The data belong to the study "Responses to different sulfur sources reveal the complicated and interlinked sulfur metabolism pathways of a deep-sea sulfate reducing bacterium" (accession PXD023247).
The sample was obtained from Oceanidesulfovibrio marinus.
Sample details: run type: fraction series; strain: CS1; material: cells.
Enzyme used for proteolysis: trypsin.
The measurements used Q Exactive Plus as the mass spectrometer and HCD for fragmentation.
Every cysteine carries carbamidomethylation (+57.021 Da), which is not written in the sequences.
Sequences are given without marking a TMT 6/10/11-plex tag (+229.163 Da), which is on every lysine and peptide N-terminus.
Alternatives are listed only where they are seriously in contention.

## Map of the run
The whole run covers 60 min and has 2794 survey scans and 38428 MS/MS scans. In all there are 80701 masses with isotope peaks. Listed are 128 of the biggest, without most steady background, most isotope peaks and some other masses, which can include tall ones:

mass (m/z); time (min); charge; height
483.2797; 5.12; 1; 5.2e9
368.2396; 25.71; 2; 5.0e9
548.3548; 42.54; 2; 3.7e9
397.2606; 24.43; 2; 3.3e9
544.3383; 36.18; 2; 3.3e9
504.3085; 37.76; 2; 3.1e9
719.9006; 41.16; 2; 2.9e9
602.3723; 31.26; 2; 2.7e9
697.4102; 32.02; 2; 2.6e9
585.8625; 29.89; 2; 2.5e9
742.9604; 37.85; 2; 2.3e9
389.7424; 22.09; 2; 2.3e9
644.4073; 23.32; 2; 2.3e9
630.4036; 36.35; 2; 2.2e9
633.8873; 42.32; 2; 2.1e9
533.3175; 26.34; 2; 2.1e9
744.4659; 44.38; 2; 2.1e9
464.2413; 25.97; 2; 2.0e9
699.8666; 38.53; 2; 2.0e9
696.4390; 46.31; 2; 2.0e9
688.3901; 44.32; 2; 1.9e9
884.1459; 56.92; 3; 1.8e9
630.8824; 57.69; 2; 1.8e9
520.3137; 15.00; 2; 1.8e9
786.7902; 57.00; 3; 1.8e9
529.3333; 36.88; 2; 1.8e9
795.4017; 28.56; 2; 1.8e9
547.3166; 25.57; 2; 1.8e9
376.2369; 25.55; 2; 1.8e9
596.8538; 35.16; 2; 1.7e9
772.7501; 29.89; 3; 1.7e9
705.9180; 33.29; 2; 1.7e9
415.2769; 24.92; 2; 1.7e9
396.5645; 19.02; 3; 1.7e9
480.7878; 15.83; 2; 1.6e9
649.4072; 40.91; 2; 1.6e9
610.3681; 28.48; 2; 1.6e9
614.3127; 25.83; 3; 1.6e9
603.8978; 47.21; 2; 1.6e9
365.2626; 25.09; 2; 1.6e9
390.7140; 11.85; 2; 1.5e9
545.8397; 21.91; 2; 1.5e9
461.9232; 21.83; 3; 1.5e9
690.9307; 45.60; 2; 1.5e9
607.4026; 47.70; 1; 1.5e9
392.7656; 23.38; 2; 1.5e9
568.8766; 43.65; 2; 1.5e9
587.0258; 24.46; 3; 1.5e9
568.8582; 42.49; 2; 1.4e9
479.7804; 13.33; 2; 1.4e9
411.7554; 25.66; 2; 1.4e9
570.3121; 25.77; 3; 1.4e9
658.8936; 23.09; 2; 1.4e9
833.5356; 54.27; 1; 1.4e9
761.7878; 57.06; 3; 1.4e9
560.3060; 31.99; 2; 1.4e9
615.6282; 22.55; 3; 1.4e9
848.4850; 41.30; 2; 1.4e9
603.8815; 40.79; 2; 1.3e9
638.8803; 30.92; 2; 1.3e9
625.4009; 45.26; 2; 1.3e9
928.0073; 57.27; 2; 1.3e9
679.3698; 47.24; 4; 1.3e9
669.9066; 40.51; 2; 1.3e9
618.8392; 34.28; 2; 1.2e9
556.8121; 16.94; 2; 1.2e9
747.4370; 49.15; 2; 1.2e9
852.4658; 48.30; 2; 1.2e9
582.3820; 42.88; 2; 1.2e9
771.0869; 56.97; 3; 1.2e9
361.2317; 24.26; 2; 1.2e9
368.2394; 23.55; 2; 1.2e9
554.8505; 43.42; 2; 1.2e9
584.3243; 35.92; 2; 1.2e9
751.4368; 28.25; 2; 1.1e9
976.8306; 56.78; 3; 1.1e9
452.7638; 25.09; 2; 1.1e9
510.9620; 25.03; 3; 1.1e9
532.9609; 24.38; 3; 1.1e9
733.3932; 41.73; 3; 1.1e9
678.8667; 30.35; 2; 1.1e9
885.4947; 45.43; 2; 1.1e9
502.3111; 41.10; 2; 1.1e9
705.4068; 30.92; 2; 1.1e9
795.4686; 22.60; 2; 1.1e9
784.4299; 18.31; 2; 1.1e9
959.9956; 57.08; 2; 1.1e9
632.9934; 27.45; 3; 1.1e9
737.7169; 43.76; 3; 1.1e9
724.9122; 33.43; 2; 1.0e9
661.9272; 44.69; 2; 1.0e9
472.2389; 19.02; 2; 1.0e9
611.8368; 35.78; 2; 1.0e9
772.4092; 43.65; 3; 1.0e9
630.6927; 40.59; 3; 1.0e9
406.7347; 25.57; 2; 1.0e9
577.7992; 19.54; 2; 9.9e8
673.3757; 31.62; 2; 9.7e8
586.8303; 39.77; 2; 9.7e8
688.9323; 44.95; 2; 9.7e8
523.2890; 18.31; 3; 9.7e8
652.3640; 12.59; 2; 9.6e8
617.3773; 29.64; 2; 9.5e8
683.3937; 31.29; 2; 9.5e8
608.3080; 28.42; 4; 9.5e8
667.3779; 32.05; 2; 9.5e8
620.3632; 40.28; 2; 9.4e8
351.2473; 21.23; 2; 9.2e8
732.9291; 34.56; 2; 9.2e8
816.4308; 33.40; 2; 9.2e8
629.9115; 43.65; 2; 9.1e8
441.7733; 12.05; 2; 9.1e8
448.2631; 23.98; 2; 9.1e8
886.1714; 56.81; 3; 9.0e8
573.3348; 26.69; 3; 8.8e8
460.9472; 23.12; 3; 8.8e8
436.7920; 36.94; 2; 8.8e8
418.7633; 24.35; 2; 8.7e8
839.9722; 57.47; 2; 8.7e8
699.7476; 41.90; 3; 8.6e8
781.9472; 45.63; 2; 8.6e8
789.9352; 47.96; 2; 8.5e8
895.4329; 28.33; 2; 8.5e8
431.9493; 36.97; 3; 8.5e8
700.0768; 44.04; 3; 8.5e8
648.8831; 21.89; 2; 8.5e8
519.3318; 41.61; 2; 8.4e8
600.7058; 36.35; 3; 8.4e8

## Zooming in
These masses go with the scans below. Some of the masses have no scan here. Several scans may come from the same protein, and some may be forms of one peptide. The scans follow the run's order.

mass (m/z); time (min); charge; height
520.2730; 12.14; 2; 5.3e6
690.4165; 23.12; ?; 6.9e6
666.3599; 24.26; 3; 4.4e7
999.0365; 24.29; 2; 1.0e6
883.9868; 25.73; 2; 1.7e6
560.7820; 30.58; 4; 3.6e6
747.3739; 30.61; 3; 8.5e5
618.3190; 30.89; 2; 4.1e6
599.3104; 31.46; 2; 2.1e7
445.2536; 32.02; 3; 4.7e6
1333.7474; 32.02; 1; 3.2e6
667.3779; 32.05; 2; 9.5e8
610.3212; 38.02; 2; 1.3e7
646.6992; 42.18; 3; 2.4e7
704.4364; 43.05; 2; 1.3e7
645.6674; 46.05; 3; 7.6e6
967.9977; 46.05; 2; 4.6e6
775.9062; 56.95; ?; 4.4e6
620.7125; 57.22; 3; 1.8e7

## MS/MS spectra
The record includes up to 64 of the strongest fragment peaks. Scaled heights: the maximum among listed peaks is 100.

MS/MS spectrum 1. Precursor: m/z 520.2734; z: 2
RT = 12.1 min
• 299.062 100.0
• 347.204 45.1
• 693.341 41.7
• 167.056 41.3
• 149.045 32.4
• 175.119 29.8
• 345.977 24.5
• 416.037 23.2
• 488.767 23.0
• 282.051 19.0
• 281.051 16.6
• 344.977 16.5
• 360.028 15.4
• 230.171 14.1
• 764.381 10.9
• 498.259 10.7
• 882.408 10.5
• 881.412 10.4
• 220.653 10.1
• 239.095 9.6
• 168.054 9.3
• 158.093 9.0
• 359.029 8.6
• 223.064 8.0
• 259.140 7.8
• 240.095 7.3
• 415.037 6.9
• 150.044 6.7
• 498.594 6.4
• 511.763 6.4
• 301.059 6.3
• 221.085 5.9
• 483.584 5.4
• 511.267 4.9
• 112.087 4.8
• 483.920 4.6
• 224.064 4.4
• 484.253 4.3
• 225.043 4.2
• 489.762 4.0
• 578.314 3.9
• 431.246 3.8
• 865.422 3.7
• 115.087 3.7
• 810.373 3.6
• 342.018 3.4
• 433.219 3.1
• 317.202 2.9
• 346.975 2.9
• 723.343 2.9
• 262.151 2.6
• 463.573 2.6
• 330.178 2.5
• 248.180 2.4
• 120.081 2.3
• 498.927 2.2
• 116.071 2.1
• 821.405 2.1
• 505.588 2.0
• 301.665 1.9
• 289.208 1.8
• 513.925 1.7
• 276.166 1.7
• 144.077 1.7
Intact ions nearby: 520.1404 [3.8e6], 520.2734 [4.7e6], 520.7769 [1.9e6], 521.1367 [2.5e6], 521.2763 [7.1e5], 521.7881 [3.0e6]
What each peak is:
m/z 175.119: y1
m/z 276.166: y2
m/z 347.204: y3
m/z 723.343: y6
m/z 317.202: b1
m/z 431.246: b2
m/z 578.314: b3
m/z 693.341: b4
m/z 764.381: b5
m/z 865.422: b6
m/z 158.093: y1-NH3
m/z 259.140: y2-NH3
m/z 330.178: y3-NH3
m/z 289.208: a1
m/z 511.267: prec-H2O^2+
m/z 511.763: prec-NH3^2+
m/z 112.087: imm R-NH3
m/z 120.081: imm F
m/z 230.171: intact tag
Peptide call: SNFDATR (secure, 99%)
From: Polyribonucleotide nucleotidyltransferase (pnp, A0ABX6NLN8)

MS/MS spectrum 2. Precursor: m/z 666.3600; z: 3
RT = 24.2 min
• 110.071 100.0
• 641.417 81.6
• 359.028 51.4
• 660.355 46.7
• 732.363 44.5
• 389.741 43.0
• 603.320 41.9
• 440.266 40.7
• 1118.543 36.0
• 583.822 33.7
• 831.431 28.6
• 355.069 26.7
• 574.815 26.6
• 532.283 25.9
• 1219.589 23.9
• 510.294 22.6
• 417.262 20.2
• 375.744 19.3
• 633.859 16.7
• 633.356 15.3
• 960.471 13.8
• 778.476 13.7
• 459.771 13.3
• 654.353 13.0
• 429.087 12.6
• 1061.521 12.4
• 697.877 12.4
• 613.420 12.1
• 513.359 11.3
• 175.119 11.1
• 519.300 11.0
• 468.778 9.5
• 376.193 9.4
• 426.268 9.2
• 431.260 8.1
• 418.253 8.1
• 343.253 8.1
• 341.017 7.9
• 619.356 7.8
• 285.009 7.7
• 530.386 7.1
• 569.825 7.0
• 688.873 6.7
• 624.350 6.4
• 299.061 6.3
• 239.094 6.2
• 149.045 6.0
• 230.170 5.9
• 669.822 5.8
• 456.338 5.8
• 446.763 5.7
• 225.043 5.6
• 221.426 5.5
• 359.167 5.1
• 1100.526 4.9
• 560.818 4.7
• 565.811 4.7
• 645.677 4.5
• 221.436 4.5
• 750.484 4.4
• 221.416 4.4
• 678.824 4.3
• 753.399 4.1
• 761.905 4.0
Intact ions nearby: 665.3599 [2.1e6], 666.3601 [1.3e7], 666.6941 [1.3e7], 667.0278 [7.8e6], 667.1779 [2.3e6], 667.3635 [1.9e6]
What each peak is:
m/z 175.119: y1
m/z 376.193: y3
m/z 532.283: y5
m/z 603.320: y6
m/z 732.363: y7
m/z 831.431: y8
m/z 960.471: y9
m/z 1061.521: y10
m/z 1118.543: y11
m/z 1219.589: y12
m/z 678.824: y13^2+
m/z 343.253: b1
m/z 456.338: b2
m/z 513.359: b3
m/z 641.417: b4
m/z 778.476: b5
m/z 389.741: b5^2+
m/z 440.266: b6^2+
m/z 468.778: b7^2+
m/z 519.300: b8^2+
m/z 583.822: b9^2+
m/z 633.356: b10^2+
m/z 697.877: b11^2+
m/z 761.905: b13^2+
m/z 359.167: y3-NH3
m/z 1100.526: y11-H2O
m/z 669.822: y13-H2O^2+
m/z 431.260: b6-H2O^2+
m/z 459.771: b7-H2O^2+
m/z 510.294: b8-H2O^2+
m/z 574.815: b9-H2O^2+
m/z 624.350: b10-H2O^2+
m/z 688.873: b11-H2O^2+
m/z 753.399: b13-NH3^2+
m/z 613.420: a4
m/z 750.484: a5
m/z 660.355: prec-H2O^3+
m/z 110.071: imm H
m/z 230.170: intact tag
m/z 633.859: b10^2+ M+1
Peptide call: LLGQHTGTEVEAGVSNR (secure, 99%)
From: Phosphoenolpyruvate-protein phosphotransferase (ptsP, A0A6P1ZKA8)

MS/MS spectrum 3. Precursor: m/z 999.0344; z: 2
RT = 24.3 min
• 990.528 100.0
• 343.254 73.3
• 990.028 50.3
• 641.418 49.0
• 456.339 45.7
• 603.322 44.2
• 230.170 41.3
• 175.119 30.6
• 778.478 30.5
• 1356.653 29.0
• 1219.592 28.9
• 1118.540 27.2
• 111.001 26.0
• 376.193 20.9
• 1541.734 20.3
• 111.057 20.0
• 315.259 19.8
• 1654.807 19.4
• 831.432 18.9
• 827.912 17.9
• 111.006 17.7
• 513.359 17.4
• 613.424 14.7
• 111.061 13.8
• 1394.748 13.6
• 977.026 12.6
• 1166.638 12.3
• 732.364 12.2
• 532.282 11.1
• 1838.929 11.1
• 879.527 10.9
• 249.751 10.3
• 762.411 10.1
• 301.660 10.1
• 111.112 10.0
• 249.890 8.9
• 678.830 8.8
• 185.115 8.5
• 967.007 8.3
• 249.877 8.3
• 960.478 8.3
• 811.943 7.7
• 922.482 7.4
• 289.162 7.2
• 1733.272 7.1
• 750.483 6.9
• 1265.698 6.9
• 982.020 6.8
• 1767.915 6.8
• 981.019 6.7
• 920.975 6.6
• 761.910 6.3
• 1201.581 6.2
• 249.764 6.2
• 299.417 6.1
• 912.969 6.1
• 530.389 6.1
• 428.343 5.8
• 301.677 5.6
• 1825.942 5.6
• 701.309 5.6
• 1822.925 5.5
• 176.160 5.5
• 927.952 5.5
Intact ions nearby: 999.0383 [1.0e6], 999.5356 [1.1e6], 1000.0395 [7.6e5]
The same neutral mass as scan 2, at another charge and at about the same time. Recurring here: that scan's y5, y6, y7, y8, y9, y11, y12 and y13^2+.
What each peak is:
m/z 175.119: y1
m/z 289.162: y2
m/z 376.193: y3
m/z 532.282: y5
m/z 603.322: y6
m/z 732.364: y7
m/z 831.432: y8
m/z 960.478: y9
m/z 1118.540: y11
m/z 1219.592: y12
m/z 1356.653: y13
m/z 678.830: y13^2+
m/z 1541.734: y15
m/z 1654.807: y16
m/z 827.912: y16^2+
m/z 343.254: b1
m/z 456.339: b2
m/z 513.359: b3
m/z 641.418: b4
m/z 778.478: b5
m/z 879.527: b6
m/z 1166.638: b9
m/z 1265.698: b10
m/z 1394.748: b11
m/z 761.910: b13^2+
m/z 1201.581: y12-H2O
m/z 315.259: a1
m/z 428.343: a2
m/z 613.424: a4
m/z 750.483: a5
m/z 990.028: prec-H2O^2+
m/z 990.528: prec-NH3^2+
m/z 230.170: intact tag
m/z 762.411: b13^2+ M+1
Peptide call: LLGQHTGTEVEAGVSNR (secure, 99%)
From: Phosphoenolpyruvate-protein phosphotransferase (ptsP, A0A6P1ZKA8)

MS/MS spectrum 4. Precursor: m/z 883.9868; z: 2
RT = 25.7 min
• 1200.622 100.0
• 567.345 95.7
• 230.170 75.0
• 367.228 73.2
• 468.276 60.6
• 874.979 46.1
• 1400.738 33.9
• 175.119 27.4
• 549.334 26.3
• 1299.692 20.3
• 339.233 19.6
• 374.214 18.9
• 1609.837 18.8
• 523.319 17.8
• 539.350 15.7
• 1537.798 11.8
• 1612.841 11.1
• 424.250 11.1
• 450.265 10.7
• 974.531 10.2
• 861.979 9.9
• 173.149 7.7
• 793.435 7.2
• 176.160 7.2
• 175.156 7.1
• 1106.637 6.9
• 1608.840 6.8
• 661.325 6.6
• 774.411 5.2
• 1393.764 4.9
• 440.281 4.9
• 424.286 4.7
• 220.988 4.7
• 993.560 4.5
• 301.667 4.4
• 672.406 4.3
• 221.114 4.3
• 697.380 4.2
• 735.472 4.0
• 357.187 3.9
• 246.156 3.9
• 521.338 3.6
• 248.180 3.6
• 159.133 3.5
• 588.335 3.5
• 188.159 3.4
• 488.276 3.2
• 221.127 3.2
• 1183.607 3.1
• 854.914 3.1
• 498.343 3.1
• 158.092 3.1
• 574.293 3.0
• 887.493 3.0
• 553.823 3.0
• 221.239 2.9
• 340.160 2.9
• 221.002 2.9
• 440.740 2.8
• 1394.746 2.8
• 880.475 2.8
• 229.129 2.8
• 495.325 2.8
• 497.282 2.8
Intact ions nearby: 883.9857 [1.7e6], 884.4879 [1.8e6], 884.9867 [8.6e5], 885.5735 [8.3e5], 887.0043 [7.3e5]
What each peak is:
m/z 175.119: y1
m/z 246.156: y2
m/z 374.214: y3
m/z 574.293: y5
m/z 661.325: y6
m/z 774.411: y7
m/z 887.493: y8
m/z 974.531: y9
m/z 1200.622: y11
m/z 1299.692: y12
m/z 1400.738: y13
m/z 367.228: b1
m/z 468.276: b2
m/z 567.345: b3
m/z 793.435: b5
m/z 880.475: b6
m/z 993.560: b7
m/z 497.282: b7^2+
m/z 1106.637: b8
m/z 553.823: b8^2+
m/z 1393.764: b11
m/z 697.380: b11^2+
m/z 158.092: y1-NH3
m/z 229.129: y2-NH3
m/z 357.187: y3-NH3
m/z 450.265: b2-H2O
m/z 549.334: b3-H2O
m/z 488.276: b7-H2O^2+
m/z 588.335: b9-H2O^2+
m/z 339.233: a1
m/z 440.281: a2
m/z 539.350: a3
m/z 874.979: prec-H2O^2+
m/z 230.170: intact tag
Peptide call: HTVPESLISAEQAR (secure, 99%)
From: Phosphoenolpyruvate-protein phosphotransferase (ptsP, A0A6P1ZKA8)

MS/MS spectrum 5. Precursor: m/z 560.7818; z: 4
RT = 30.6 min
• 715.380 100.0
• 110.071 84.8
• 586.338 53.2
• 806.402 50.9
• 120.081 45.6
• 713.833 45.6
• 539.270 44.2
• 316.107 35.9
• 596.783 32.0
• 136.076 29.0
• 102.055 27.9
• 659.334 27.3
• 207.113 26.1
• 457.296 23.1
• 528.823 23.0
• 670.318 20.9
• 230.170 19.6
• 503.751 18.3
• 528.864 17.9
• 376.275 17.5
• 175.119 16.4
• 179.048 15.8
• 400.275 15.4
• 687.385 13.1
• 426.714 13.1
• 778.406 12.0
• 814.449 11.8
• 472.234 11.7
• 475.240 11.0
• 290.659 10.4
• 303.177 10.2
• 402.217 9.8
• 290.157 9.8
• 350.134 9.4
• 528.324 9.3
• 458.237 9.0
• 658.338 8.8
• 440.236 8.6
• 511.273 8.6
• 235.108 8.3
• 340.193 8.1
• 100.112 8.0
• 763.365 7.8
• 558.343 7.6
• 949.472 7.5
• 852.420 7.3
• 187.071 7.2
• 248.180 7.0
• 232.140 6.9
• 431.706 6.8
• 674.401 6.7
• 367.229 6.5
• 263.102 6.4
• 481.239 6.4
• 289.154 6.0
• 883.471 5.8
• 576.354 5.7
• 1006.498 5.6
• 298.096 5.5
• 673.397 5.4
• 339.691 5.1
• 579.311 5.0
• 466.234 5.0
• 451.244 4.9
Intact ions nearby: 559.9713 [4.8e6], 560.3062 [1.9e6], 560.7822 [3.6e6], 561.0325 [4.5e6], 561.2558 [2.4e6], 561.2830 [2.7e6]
What each peak is:
m/z 175.119: y1
m/z 232.140: y2
m/z 303.177: y3
m/z 440.236: y4
m/z 511.273: y5
m/z 658.338: y6
m/z 852.420: y8
m/z 426.714: y8^2+
m/z 949.472: y9
m/z 475.240: y9^2+
m/z 1006.498: y10
m/z 503.751: y10^2+
m/z 539.270: y11^2+
m/z 596.783: y12^2+
m/z 670.318: y13^2+
m/z 713.833: y14^2+
m/z 400.275: b2
m/z 457.296: b3
m/z 586.338: b4
m/z 715.380: b5
m/z 814.449: b6
m/z 883.471: b7-H2O
m/z 558.343: a4
m/z 687.385: a5
m/z 187.071: int GE
m/z 207.113: int SF-CO
m/z 235.108: int SF
m/z 263.102: int FD
m/z 350.134: int SFD
m/z 102.055: imm E
m/z 110.071: imm H
m/z 120.081: imm F
m/z 230.170: intact tag
Peptide call: GLGEEVSFDAGPHGFAHAGR (secure, 99%)
From: SpoIID/LytB domain-containing protein (E8L03_00835, A0ABX6NCS7)

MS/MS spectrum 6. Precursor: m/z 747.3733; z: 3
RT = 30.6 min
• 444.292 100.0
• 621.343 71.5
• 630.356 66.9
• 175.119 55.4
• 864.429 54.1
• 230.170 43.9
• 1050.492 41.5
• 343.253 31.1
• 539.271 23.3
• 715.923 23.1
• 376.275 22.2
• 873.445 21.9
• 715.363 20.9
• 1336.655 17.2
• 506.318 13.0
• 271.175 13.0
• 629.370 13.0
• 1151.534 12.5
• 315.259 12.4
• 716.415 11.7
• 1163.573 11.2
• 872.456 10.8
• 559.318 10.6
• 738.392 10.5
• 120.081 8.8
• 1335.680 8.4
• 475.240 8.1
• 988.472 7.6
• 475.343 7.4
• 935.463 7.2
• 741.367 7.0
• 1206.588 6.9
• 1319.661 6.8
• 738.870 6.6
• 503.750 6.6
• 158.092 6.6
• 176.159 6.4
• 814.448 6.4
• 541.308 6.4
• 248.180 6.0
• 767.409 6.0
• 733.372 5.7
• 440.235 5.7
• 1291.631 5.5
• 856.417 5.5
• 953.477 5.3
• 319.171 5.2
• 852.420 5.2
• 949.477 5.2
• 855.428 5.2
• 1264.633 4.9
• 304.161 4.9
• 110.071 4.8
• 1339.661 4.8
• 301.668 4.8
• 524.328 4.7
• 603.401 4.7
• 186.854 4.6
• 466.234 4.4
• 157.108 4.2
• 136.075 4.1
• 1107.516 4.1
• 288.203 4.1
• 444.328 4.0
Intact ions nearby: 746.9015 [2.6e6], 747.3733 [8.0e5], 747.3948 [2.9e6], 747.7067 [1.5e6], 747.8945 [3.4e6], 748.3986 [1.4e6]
Same neutral mass as scan 5, at another charge and at about the same time. Shared peaks include that scan's b6, y1, y4, y8, y9, y9^2+, y10^2+ and y11^2+.
What each peak is:
m/z 175.119: y1
m/z 440.235: y4
m/z 715.363: y7
m/z 852.420: y8
m/z 949.477: y9
m/z 475.240: y9^2+
m/z 503.750: y10^2+
m/z 539.271: y11^2+
m/z 814.448: b6
m/z 1163.573: b9
m/z 1291.631: b11
m/z 157.108: y1-H2O
m/z 158.092: y1-NH3
m/z 856.417: b15-H2O^2+
m/z 741.367: prec-H2O^3+
m/z 110.071: imm H
m/z 120.081: imm F
m/z 230.170: intact tag
Peptide call: GLGEEVSFDAGPHGFAHAGR (probable, 90%)
From: SpoIID/LytB domain-containing protein (E8L03_00835, A0ABX6NCS7)
Likely interfering peptide: LYDQDANGVLR, charge 2, m/z 746.90; its peaks: y2 288.203, y4 444.292, b2 506.318, b3 621.343, y6 629.370, b5 864.429, y8 872.456, b6 935.463

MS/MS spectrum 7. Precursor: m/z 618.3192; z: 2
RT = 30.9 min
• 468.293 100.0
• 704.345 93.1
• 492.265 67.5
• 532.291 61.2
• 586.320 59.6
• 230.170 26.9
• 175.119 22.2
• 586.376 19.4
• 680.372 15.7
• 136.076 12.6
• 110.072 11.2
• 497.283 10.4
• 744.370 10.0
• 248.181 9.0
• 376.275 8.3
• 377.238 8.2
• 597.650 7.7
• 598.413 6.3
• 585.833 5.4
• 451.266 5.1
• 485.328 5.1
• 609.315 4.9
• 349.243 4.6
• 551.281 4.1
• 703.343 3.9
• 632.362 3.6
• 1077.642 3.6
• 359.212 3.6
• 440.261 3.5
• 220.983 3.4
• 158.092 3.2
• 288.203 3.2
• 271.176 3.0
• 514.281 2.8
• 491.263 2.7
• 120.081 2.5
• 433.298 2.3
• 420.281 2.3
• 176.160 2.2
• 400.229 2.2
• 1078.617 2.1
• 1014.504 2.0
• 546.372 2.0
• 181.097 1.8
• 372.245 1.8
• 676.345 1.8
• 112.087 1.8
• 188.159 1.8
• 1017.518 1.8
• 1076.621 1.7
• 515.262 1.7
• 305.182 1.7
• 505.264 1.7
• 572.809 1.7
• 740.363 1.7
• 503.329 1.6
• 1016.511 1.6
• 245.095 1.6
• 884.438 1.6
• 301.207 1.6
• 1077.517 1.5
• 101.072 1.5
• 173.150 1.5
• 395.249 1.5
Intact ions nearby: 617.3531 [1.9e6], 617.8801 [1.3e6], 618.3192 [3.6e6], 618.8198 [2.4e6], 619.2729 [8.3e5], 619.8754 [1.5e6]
What each peak is:
m/z 175.119: y1
m/z 288.203: y2
m/z 532.291: y4
m/z 744.370: y6
m/z 377.238: b1
m/z 492.265: b2
m/z 704.345: b4
m/z 158.092: y1-NH3
m/z 271.176: y2-NH3
m/z 468.293: y4-CH4SO
m/z 514.281: y4-H2O
m/z 515.262: y4-NH3
m/z 680.372: y6-CH4SO
m/z 884.438: b6-CH4SO
m/z 349.243: a1
m/z 586.320: prec-CH4SO^2+
m/z 609.315: prec-H2O^2+
m/z 245.095: int PM(ox)
m/z 112.087: imm R-NH3
m/z 120.081: imm F
m/z 230.170: intact tag
Peptide call: FDPDPM(ox)LR (secure, 99%)
From: SpoIID/LytB domain-containing protein (E8L03_00835, A0ABX6NCS7)

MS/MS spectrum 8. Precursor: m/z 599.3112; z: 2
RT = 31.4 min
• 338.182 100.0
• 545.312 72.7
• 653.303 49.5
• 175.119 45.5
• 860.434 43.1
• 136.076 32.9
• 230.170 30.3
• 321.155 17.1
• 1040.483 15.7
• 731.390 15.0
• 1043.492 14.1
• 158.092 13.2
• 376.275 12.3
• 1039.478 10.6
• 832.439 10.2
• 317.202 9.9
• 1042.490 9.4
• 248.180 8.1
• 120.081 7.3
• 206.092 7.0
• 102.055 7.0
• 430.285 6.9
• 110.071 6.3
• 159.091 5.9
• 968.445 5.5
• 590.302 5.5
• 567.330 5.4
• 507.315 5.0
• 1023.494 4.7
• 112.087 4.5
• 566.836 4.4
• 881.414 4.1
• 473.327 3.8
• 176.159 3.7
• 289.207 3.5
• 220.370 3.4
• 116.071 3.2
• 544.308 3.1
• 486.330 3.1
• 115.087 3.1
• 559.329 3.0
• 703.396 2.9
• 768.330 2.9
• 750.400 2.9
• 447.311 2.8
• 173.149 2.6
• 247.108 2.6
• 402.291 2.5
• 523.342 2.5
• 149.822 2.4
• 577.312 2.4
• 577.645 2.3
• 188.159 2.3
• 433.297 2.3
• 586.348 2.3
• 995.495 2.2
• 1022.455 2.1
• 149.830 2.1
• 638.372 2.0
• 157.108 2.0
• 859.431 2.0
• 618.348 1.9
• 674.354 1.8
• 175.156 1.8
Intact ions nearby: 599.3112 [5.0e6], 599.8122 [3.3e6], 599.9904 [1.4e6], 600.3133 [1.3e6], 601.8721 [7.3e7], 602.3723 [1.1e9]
What each peak is:
m/z 175.119: y1
m/z 338.182: y2
m/z 653.303: y4
m/z 768.330: y5
m/z 881.414: y6
m/z 317.202: b1
m/z 430.285: b2
m/z 545.312: b3
m/z 731.390: b4
m/z 860.434: b5
m/z 1023.494: b6
m/z 157.108: y1-H2O
m/z 158.092: y1-NH3
m/z 321.155: y2-NH3
m/z 289.207: a1
m/z 402.291: a2
m/z 703.396: a4
m/z 832.439: a5
m/z 995.495: a6
m/z 590.302: prec-H2O^2+
m/z 102.055: imm E
m/z 112.087: imm R-NH3
m/z 136.076: imm Y
m/z 159.091: imm W
m/z 230.170: intact tag
Peptide call: SLDWEYR (secure, 99%)
From: SpoIID/LytB domain-containing protein (E8L03_00835, A0ABX6NCS7)

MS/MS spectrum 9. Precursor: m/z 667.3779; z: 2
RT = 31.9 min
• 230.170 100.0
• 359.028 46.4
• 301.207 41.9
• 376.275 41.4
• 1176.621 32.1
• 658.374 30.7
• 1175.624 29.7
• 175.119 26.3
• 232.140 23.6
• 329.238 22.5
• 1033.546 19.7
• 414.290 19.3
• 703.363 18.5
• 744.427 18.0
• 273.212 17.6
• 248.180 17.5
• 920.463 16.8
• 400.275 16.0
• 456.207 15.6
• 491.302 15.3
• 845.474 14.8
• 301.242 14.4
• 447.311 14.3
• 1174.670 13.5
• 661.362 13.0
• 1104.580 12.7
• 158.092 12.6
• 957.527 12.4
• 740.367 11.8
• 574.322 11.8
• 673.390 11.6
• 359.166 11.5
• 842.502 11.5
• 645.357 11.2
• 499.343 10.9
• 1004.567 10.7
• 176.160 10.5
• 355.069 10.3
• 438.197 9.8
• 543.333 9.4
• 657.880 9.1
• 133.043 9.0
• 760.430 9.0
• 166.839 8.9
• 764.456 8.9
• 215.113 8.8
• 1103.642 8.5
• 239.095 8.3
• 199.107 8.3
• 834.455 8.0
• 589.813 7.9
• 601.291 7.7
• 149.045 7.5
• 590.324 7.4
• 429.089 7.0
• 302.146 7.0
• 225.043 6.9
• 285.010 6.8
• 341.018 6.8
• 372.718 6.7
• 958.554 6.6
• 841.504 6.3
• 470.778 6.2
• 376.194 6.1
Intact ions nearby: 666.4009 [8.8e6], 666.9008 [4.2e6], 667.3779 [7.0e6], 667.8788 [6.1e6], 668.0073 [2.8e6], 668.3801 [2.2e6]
What each peak is:
m/z 175.119: y1
m/z 232.140: y2
m/z 376.194: y4
m/z 590.324: y6
m/z 661.362: y7
m/z 760.430: y8
m/z 920.463: y9
m/z 1033.546: y10
m/z 301.207: b1
m/z 414.290: b2
m/z 574.322: b3
m/z 673.390: b4
m/z 744.427: b5
m/z 845.474: b6
m/z 958.554: b7
m/z 158.092: y1-NH3
m/z 215.113: y2-NH3
m/z 302.146: y3-NH3
m/z 359.166: y4-NH3
m/z 273.212: a1
m/z 658.374: prec-H2O^2+
m/z 133.043: imm C(cam)
m/z 230.170: intact tag
Peptide call: ALCVATLGSGR (secure, 99%)
From: Polyribonucleotide nucleotidyltransferase (pnp, A0ABX6NLN8)

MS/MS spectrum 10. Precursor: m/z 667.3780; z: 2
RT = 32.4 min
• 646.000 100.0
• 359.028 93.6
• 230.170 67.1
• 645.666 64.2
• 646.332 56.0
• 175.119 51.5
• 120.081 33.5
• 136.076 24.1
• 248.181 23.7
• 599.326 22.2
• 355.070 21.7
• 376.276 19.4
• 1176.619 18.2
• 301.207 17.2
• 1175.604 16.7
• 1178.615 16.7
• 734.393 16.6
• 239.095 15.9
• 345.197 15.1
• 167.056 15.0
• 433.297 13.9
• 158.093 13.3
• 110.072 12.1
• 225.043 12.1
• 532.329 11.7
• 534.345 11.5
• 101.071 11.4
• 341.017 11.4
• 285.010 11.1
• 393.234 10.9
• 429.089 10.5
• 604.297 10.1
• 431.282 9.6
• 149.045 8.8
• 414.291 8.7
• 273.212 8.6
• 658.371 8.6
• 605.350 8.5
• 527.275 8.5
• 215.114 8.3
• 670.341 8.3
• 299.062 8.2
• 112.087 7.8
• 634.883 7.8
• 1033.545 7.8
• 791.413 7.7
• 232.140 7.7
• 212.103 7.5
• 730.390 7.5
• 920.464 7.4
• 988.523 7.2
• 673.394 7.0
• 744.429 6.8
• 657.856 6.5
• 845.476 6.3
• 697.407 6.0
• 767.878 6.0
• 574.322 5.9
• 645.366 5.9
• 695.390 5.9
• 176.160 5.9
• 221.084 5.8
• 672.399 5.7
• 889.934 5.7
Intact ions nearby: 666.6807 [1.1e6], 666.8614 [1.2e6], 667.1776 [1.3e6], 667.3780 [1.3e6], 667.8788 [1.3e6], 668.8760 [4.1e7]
The same precursor as scan 9. Recurring here: scan 9's b3, b4, b5, b6, y1, y2, y9 and y10.
What each peak is:
m/z 175.119: y1
m/z 232.140: y2
m/z 920.464: y9
m/z 1033.545: y10
m/z 301.207: b1
m/z 414.291: b2
m/z 574.322: b3
m/z 673.394: b4
m/z 744.429: b5
m/z 845.476: b6
m/z 158.093: y1-NH3
m/z 215.114: y2-NH3
m/z 273.212: a1
m/z 658.371: prec-H2O^2+
m/z 112.087: imm R-NH3
m/z 230.170: intact tag
Peptide call: ALCVATLGSGR (secure, 99%)
From: Polyribonucleotide nucleotidyltransferase (pnp, A0ABX6NLN8)

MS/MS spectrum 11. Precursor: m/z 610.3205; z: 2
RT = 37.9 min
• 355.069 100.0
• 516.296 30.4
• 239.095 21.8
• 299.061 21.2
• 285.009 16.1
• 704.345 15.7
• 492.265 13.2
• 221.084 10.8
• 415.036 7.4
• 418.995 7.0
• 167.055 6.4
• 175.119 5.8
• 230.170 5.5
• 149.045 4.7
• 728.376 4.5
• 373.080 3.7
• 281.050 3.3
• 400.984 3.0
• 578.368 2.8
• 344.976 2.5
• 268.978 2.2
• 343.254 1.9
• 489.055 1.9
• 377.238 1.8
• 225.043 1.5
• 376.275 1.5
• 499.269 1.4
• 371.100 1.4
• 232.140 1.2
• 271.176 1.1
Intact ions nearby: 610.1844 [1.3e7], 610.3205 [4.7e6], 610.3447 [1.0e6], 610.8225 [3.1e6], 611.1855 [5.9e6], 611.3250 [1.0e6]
Against scan 7, the neutral mass is about 16.00 Da lighter. The peaks in common include scan 7's b1, b2, b4 and y1. Moved by the same mass: scan 7's y4 to 516.296, y6 to 728.376.
What each peak is:
m/z 175.119: y1
m/z 516.296: y4
m/z 728.376: y6
m/z 377.238: b1
m/z 492.265: b2
m/z 704.345: b4
m/z 271.176: y2-NH3
m/z 499.269: y4-NH3
m/z 230.170: intact tag
Peptide call: FDPDPMLR (secure, 99%)
From: SpoIID/LytB domain-containing protein (E8L03_00835, A0ABX6NCS7)

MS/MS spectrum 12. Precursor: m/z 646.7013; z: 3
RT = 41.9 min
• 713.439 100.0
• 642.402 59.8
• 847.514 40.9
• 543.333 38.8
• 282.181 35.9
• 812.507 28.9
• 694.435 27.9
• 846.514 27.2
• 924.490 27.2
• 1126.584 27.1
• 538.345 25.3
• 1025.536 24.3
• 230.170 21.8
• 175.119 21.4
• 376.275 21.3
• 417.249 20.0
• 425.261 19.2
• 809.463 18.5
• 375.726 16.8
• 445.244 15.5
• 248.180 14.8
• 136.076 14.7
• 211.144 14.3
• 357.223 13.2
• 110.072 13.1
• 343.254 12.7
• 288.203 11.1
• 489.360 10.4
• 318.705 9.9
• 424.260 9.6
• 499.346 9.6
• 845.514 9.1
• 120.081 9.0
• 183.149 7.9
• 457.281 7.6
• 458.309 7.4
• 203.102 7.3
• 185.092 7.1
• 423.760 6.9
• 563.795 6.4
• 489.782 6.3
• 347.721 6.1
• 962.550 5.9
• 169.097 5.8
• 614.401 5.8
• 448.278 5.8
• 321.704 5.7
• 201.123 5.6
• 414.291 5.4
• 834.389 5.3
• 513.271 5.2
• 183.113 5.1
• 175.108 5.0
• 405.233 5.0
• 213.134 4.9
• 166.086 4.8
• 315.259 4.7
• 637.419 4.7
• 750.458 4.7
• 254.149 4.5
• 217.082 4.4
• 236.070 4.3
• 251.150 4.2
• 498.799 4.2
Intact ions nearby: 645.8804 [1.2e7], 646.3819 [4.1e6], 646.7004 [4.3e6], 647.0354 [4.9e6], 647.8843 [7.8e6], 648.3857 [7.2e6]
What each peak is:
m/z 175.119: y1
m/z 288.203: y2
m/z 425.261: y3
m/z 213.134: y3^2+
m/z 538.345: y4
m/z 637.419: y5
m/z 694.435: y6
m/z 347.721: y6^2+
m/z 809.463: y7
m/z 405.233: y7^2+
m/z 924.490: y8
m/z 1025.536: y9
m/z 513.271: y9^2+
m/z 1126.584: y10
m/z 563.795: y10^2+
m/z 343.254: b1
m/z 414.291: b2
m/z 543.333: b3
m/z 642.402: b4
m/z 713.439: b5
m/z 812.507: b6
m/z 315.259: a1
m/z 175.108: int TT-CO
m/z 183.113: int VT-H2O
m/z 185.092: int TT-H2O
m/z 201.123: int VT
m/z 203.102: int TT
m/z 217.082: int TD
m/z 251.150: int LH
m/z 110.072: imm H
m/z 230.170: intact tag
Peptide call: IAEVAVTTDDGVLHIR (secure, 99%)
From: SpoIID/LytB domain-containing protein (E8L03_00835, A0ABX6NCS7)

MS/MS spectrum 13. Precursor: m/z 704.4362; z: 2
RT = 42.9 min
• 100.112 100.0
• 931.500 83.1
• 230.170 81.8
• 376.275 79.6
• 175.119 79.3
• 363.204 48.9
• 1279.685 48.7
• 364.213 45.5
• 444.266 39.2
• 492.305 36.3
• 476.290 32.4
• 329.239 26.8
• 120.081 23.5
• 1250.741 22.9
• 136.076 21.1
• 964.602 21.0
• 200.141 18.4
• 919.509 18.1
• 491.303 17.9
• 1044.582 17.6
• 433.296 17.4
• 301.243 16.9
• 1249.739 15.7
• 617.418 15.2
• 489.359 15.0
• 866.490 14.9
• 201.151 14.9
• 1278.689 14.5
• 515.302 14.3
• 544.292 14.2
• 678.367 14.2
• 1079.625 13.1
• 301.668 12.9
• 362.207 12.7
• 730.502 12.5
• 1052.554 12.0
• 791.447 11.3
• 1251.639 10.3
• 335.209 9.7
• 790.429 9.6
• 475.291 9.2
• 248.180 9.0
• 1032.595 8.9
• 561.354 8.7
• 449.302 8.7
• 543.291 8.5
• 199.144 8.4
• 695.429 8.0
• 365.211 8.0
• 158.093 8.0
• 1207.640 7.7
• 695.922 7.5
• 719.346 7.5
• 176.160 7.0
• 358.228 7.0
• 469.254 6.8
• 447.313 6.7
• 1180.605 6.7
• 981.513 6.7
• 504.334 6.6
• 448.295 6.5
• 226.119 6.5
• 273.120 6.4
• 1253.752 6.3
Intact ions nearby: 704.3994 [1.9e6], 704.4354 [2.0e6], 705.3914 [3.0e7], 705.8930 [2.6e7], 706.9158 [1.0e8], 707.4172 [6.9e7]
What each peak is:
m/z 376.275: y1
m/z 489.359: y2
m/z 617.418: y3
m/z 730.502: y4
m/z 964.602: y6
m/z 1079.625: y7
m/z 329.239: b1
m/z 444.266: b2
m/z 515.302: b3
m/z 678.367: b4
m/z 791.447: b5
m/z 919.509: b6
m/z 1032.595: b7
m/z 301.243: a1
m/z 695.429: prec-H2O^2+
m/z 695.922: prec-NH3^2+
m/z 136.076: imm Y
m/z 230.170: intact tag
Peptide call: VDAYLQLK (secure, 99%)
From: Dynamin family protein (E8L03_14545, A0ABX6NHM7)
Likely interfering peptide: QADFVFAAVGR, charge 2, m/z 705.39; its peaks: y1 175.119, b3 544.292, b5 790.429, y8 866.490, y9 981.513, y10 1052.554

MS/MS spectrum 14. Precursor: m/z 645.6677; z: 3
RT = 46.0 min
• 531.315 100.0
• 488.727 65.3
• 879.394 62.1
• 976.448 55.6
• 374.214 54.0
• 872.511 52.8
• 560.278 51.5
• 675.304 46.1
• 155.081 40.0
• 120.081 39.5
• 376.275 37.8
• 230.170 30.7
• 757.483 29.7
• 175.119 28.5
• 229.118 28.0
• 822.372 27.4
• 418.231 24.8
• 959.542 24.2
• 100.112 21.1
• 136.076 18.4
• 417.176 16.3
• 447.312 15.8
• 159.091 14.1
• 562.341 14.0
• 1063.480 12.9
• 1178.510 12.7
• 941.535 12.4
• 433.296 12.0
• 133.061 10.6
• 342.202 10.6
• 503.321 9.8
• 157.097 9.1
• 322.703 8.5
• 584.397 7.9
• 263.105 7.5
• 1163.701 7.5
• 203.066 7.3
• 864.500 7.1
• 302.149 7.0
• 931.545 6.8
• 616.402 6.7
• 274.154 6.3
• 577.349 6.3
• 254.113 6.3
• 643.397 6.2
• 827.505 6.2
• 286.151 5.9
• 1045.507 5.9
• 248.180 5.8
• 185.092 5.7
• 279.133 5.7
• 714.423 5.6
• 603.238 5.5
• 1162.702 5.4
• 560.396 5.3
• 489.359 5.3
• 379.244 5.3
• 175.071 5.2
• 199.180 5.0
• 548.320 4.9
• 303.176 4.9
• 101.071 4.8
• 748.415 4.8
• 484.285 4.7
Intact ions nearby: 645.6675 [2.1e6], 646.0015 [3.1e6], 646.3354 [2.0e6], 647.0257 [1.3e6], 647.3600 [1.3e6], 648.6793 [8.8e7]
What each peak is:
m/z 175.119: y1
m/z 303.176: y2
m/z 374.214: y3
m/z 560.278: y5
m/z 675.304: y6
m/z 822.372: y7
m/z 879.394: y8
m/z 976.448: y9
m/z 488.727: y9^2+
m/z 1063.480: y10
m/z 1178.510: y11
m/z 418.231: b2
m/z 531.315: b3
m/z 757.483: b5
m/z 872.511: b6
m/z 959.542: b7
m/z 286.151: y2-NH3
m/z 941.535: b7-H2O
m/z 503.321: a3
m/z 931.545: a7
m/z 155.081: int PG
m/z 157.097: int SP-CO
m/z 175.071: int DS-CO
m/z 185.092: int SP
m/z 203.066: int DS
m/z 229.118: int ID
m/z 263.105: int FD
m/z 302.149: int PGF
m/z 342.202: int LID
m/z 417.176: int PGFD
m/z 603.238: int PGFDAD
m/z 101.071: imm Q
m/z 120.081: imm F
m/z 230.170: intact tag
Peptide call: GMILIDSPGFDADAQR (secure, 99%)
From: Dynamin family protein (E8L03_14545, A0ABX6NHM7)

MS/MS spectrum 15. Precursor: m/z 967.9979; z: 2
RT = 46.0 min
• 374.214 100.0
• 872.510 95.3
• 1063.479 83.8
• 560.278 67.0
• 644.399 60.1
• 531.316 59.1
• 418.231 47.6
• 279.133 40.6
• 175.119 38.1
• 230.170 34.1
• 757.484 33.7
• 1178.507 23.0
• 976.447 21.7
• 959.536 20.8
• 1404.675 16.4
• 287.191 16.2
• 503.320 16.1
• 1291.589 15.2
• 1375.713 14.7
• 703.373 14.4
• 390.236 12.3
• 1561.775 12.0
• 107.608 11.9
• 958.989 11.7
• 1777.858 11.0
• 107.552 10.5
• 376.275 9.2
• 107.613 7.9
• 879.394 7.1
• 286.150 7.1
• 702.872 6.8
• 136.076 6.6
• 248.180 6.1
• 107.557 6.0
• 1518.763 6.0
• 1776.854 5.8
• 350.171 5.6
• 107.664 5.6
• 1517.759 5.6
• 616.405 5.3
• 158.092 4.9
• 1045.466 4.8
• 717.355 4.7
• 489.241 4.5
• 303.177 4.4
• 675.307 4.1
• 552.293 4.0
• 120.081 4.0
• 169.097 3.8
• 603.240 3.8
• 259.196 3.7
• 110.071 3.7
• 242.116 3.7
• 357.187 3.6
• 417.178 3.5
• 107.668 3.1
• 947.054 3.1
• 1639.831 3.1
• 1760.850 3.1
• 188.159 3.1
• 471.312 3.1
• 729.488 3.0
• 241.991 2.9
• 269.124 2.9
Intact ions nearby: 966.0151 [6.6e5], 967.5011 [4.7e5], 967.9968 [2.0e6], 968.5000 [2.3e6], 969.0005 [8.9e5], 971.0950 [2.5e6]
The same neutral mass as scan 14, at another charge and at about the same time. The peaks in common include that scan's y2, y3, y5, y6, y8, y9, y10 and y11.
What each peak is:
m/z 175.119: y1
m/z 303.177: y2
m/z 374.214: y3
m/z 489.241: y4
m/z 560.278: y5
m/z 675.307: y6
m/z 879.394: y8
m/z 976.447: y9
m/z 1063.479: y10
m/z 1178.507: y11
m/z 1291.589: y12
m/z 1404.675: y13
m/z 1517.759: y14
m/z 287.191: b1
m/z 418.231: b2
m/z 531.316: b3
m/z 644.399: b4
m/z 757.484: b5
m/z 872.510: b6
m/z 959.536: b7
m/z 1375.713: b11
m/z 1561.775: b13
m/z 158.092: y1-NH3
m/z 286.150: y2-NH3
m/z 357.187: y3-NH3
m/z 1045.466: y10-H2O
m/z 259.196: a1
m/z 390.236: a2
m/z 503.320: a3
m/z 616.405: a4
m/z 729.488: a5
m/z 958.989: prec-H2O^2+
m/z 417.178: int PGFD
m/z 603.240: int PGFDAD
m/z 120.081: imm F
m/z 230.170: intact tag
m/z 1518.763: y14 M+1
Peptide call: GMILIDSPGFDADAQR (secure, 99%)
From: Dynamin family protein (E8L03_14545, A0ABX6NHM7)

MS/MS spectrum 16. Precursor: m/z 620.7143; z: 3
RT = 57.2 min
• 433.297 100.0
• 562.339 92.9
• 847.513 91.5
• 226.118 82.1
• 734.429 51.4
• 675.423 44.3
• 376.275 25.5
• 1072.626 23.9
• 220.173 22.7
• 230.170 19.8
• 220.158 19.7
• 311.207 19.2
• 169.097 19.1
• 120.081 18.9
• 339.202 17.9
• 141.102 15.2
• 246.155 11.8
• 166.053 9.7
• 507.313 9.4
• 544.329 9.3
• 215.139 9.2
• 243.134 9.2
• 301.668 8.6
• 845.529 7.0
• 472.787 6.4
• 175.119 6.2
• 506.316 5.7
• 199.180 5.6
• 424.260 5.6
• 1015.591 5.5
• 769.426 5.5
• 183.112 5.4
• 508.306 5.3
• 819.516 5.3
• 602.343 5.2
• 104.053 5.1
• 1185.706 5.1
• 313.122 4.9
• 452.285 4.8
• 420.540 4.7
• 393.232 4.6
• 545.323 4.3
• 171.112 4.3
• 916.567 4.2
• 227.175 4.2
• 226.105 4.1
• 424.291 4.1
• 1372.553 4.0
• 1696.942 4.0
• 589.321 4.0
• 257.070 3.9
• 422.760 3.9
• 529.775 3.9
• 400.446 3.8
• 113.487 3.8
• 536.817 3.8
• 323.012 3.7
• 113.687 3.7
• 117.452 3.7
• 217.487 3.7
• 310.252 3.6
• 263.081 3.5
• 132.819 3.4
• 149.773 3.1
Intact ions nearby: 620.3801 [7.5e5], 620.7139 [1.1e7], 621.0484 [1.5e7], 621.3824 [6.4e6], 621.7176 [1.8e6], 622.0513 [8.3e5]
What each peak is:
m/z 376.275: y1
m/z 433.297: y2
m/z 562.339: y3
m/z 675.423: y4
m/z 845.529: y6
m/z 916.567: y7
m/z 507.313: y8^2+
m/z 393.232: b1
m/z 506.316: b2
m/z 734.429: b4
m/z 847.513: b5
m/z 1072.626: b8
m/z 1185.706: b9
m/z 544.329: y3-H2O
m/z 819.516: a5
m/z 141.102: int PA-CO
m/z 169.097: int PA
m/z 171.112: int GL
m/z 199.180: int LL-CO
m/z 215.139: int LE-CO
m/z 226.118: int PAG
m/z 227.175: int LL
m/z 243.134: int LE
m/z 339.202: int LPAG
m/z 452.285: int PAGLL
m/z 230.170: intact tag
Peptide call: YLDLLPAGLLEGK (secure, 99%)
From: Precorrin-3B C(17)-methyltransferase (cobJ, A0ABX6NGY0)

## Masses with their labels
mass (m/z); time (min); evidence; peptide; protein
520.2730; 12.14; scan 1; SNFDATR; pnp
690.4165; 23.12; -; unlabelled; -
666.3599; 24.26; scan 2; LLGQHTGTEVEAGVSNR; ptsP
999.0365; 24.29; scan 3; LLGQHTGTEVEAGVSNR; ptsP
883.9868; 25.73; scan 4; HTVPESLISAEQAR; ptsP
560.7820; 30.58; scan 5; GLGEEVSFDAGPHGFAHAGR; SpoIID/LytB domain-containing protein (A0ABX6NCS7)
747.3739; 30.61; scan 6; GLGEEVSFDAGPHGFAHAGR; SpoIID/LytB domain-containing protein (A0ABX6NCS7)
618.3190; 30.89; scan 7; FDPDPM(ox)LR; SpoIID/LytB domain-containing protein (A0ABX6NCS7)
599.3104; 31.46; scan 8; SLDWEYR; SpoIID/LytB domain-containing protein (A0ABX6NCS7)
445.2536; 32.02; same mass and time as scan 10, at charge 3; ALCVATLGSGR; pnp
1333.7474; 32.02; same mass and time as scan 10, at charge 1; ALCVATLGSGR; pnp
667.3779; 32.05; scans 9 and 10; ALCVATLGSGR; pnp
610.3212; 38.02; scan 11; FDPDPMLR; SpoIID/LytB domain-containing protein (A0ABX6NCS7)
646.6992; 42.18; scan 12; IAEVAVTTDDGVLHIR; SpoIID/LytB domain-containing protein (A0ABX6NCS7)
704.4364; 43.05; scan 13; VDAYLQLK; Dynamin family protein (A0ABX6NHM7)
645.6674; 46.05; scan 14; GMILIDSPGFDADAQR; Dynamin family protein (A0ABX6NHM7)
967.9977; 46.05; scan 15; GMILIDSPGFDADAQR; Dynamin family protein (A0ABX6NHM7)
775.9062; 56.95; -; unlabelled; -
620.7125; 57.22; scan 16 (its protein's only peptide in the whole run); YLDLLPAGLLEGK; cobJ (rests on one peptide)

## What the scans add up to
- Scans 1, 9 and 10: 2 peptides of Polyribonucleotide nucleotidyltransferase (pnp, A0ABX6NLN8). These scans cover residues 3-9 and 357-367 of its 757 residues.
- Scans 2, 3 and 4: 2 peptides of Phosphoenolpyruvate-protein phosphotransferase (ptsP, A0A6P1ZKA8). These scans cover residues 34-47 and 145-161 of its 597 residues.
- Scans 5, 6, 7, 8, 11 and 12: 4 peptides of SpoIID/LytB domain-containing protein (E8L03_00835, A0ABX6NCS7). These scans cover residues 37-44, 235-254, 402-408 and 442-457 of its 531 residues.
- Scans 13, 14 and 15: 2 peptides of Dynamin family protein (E8L03_14545, A0ABX6NHM7). These scans cover residues 163-170 and 179-194 of its 517 residues.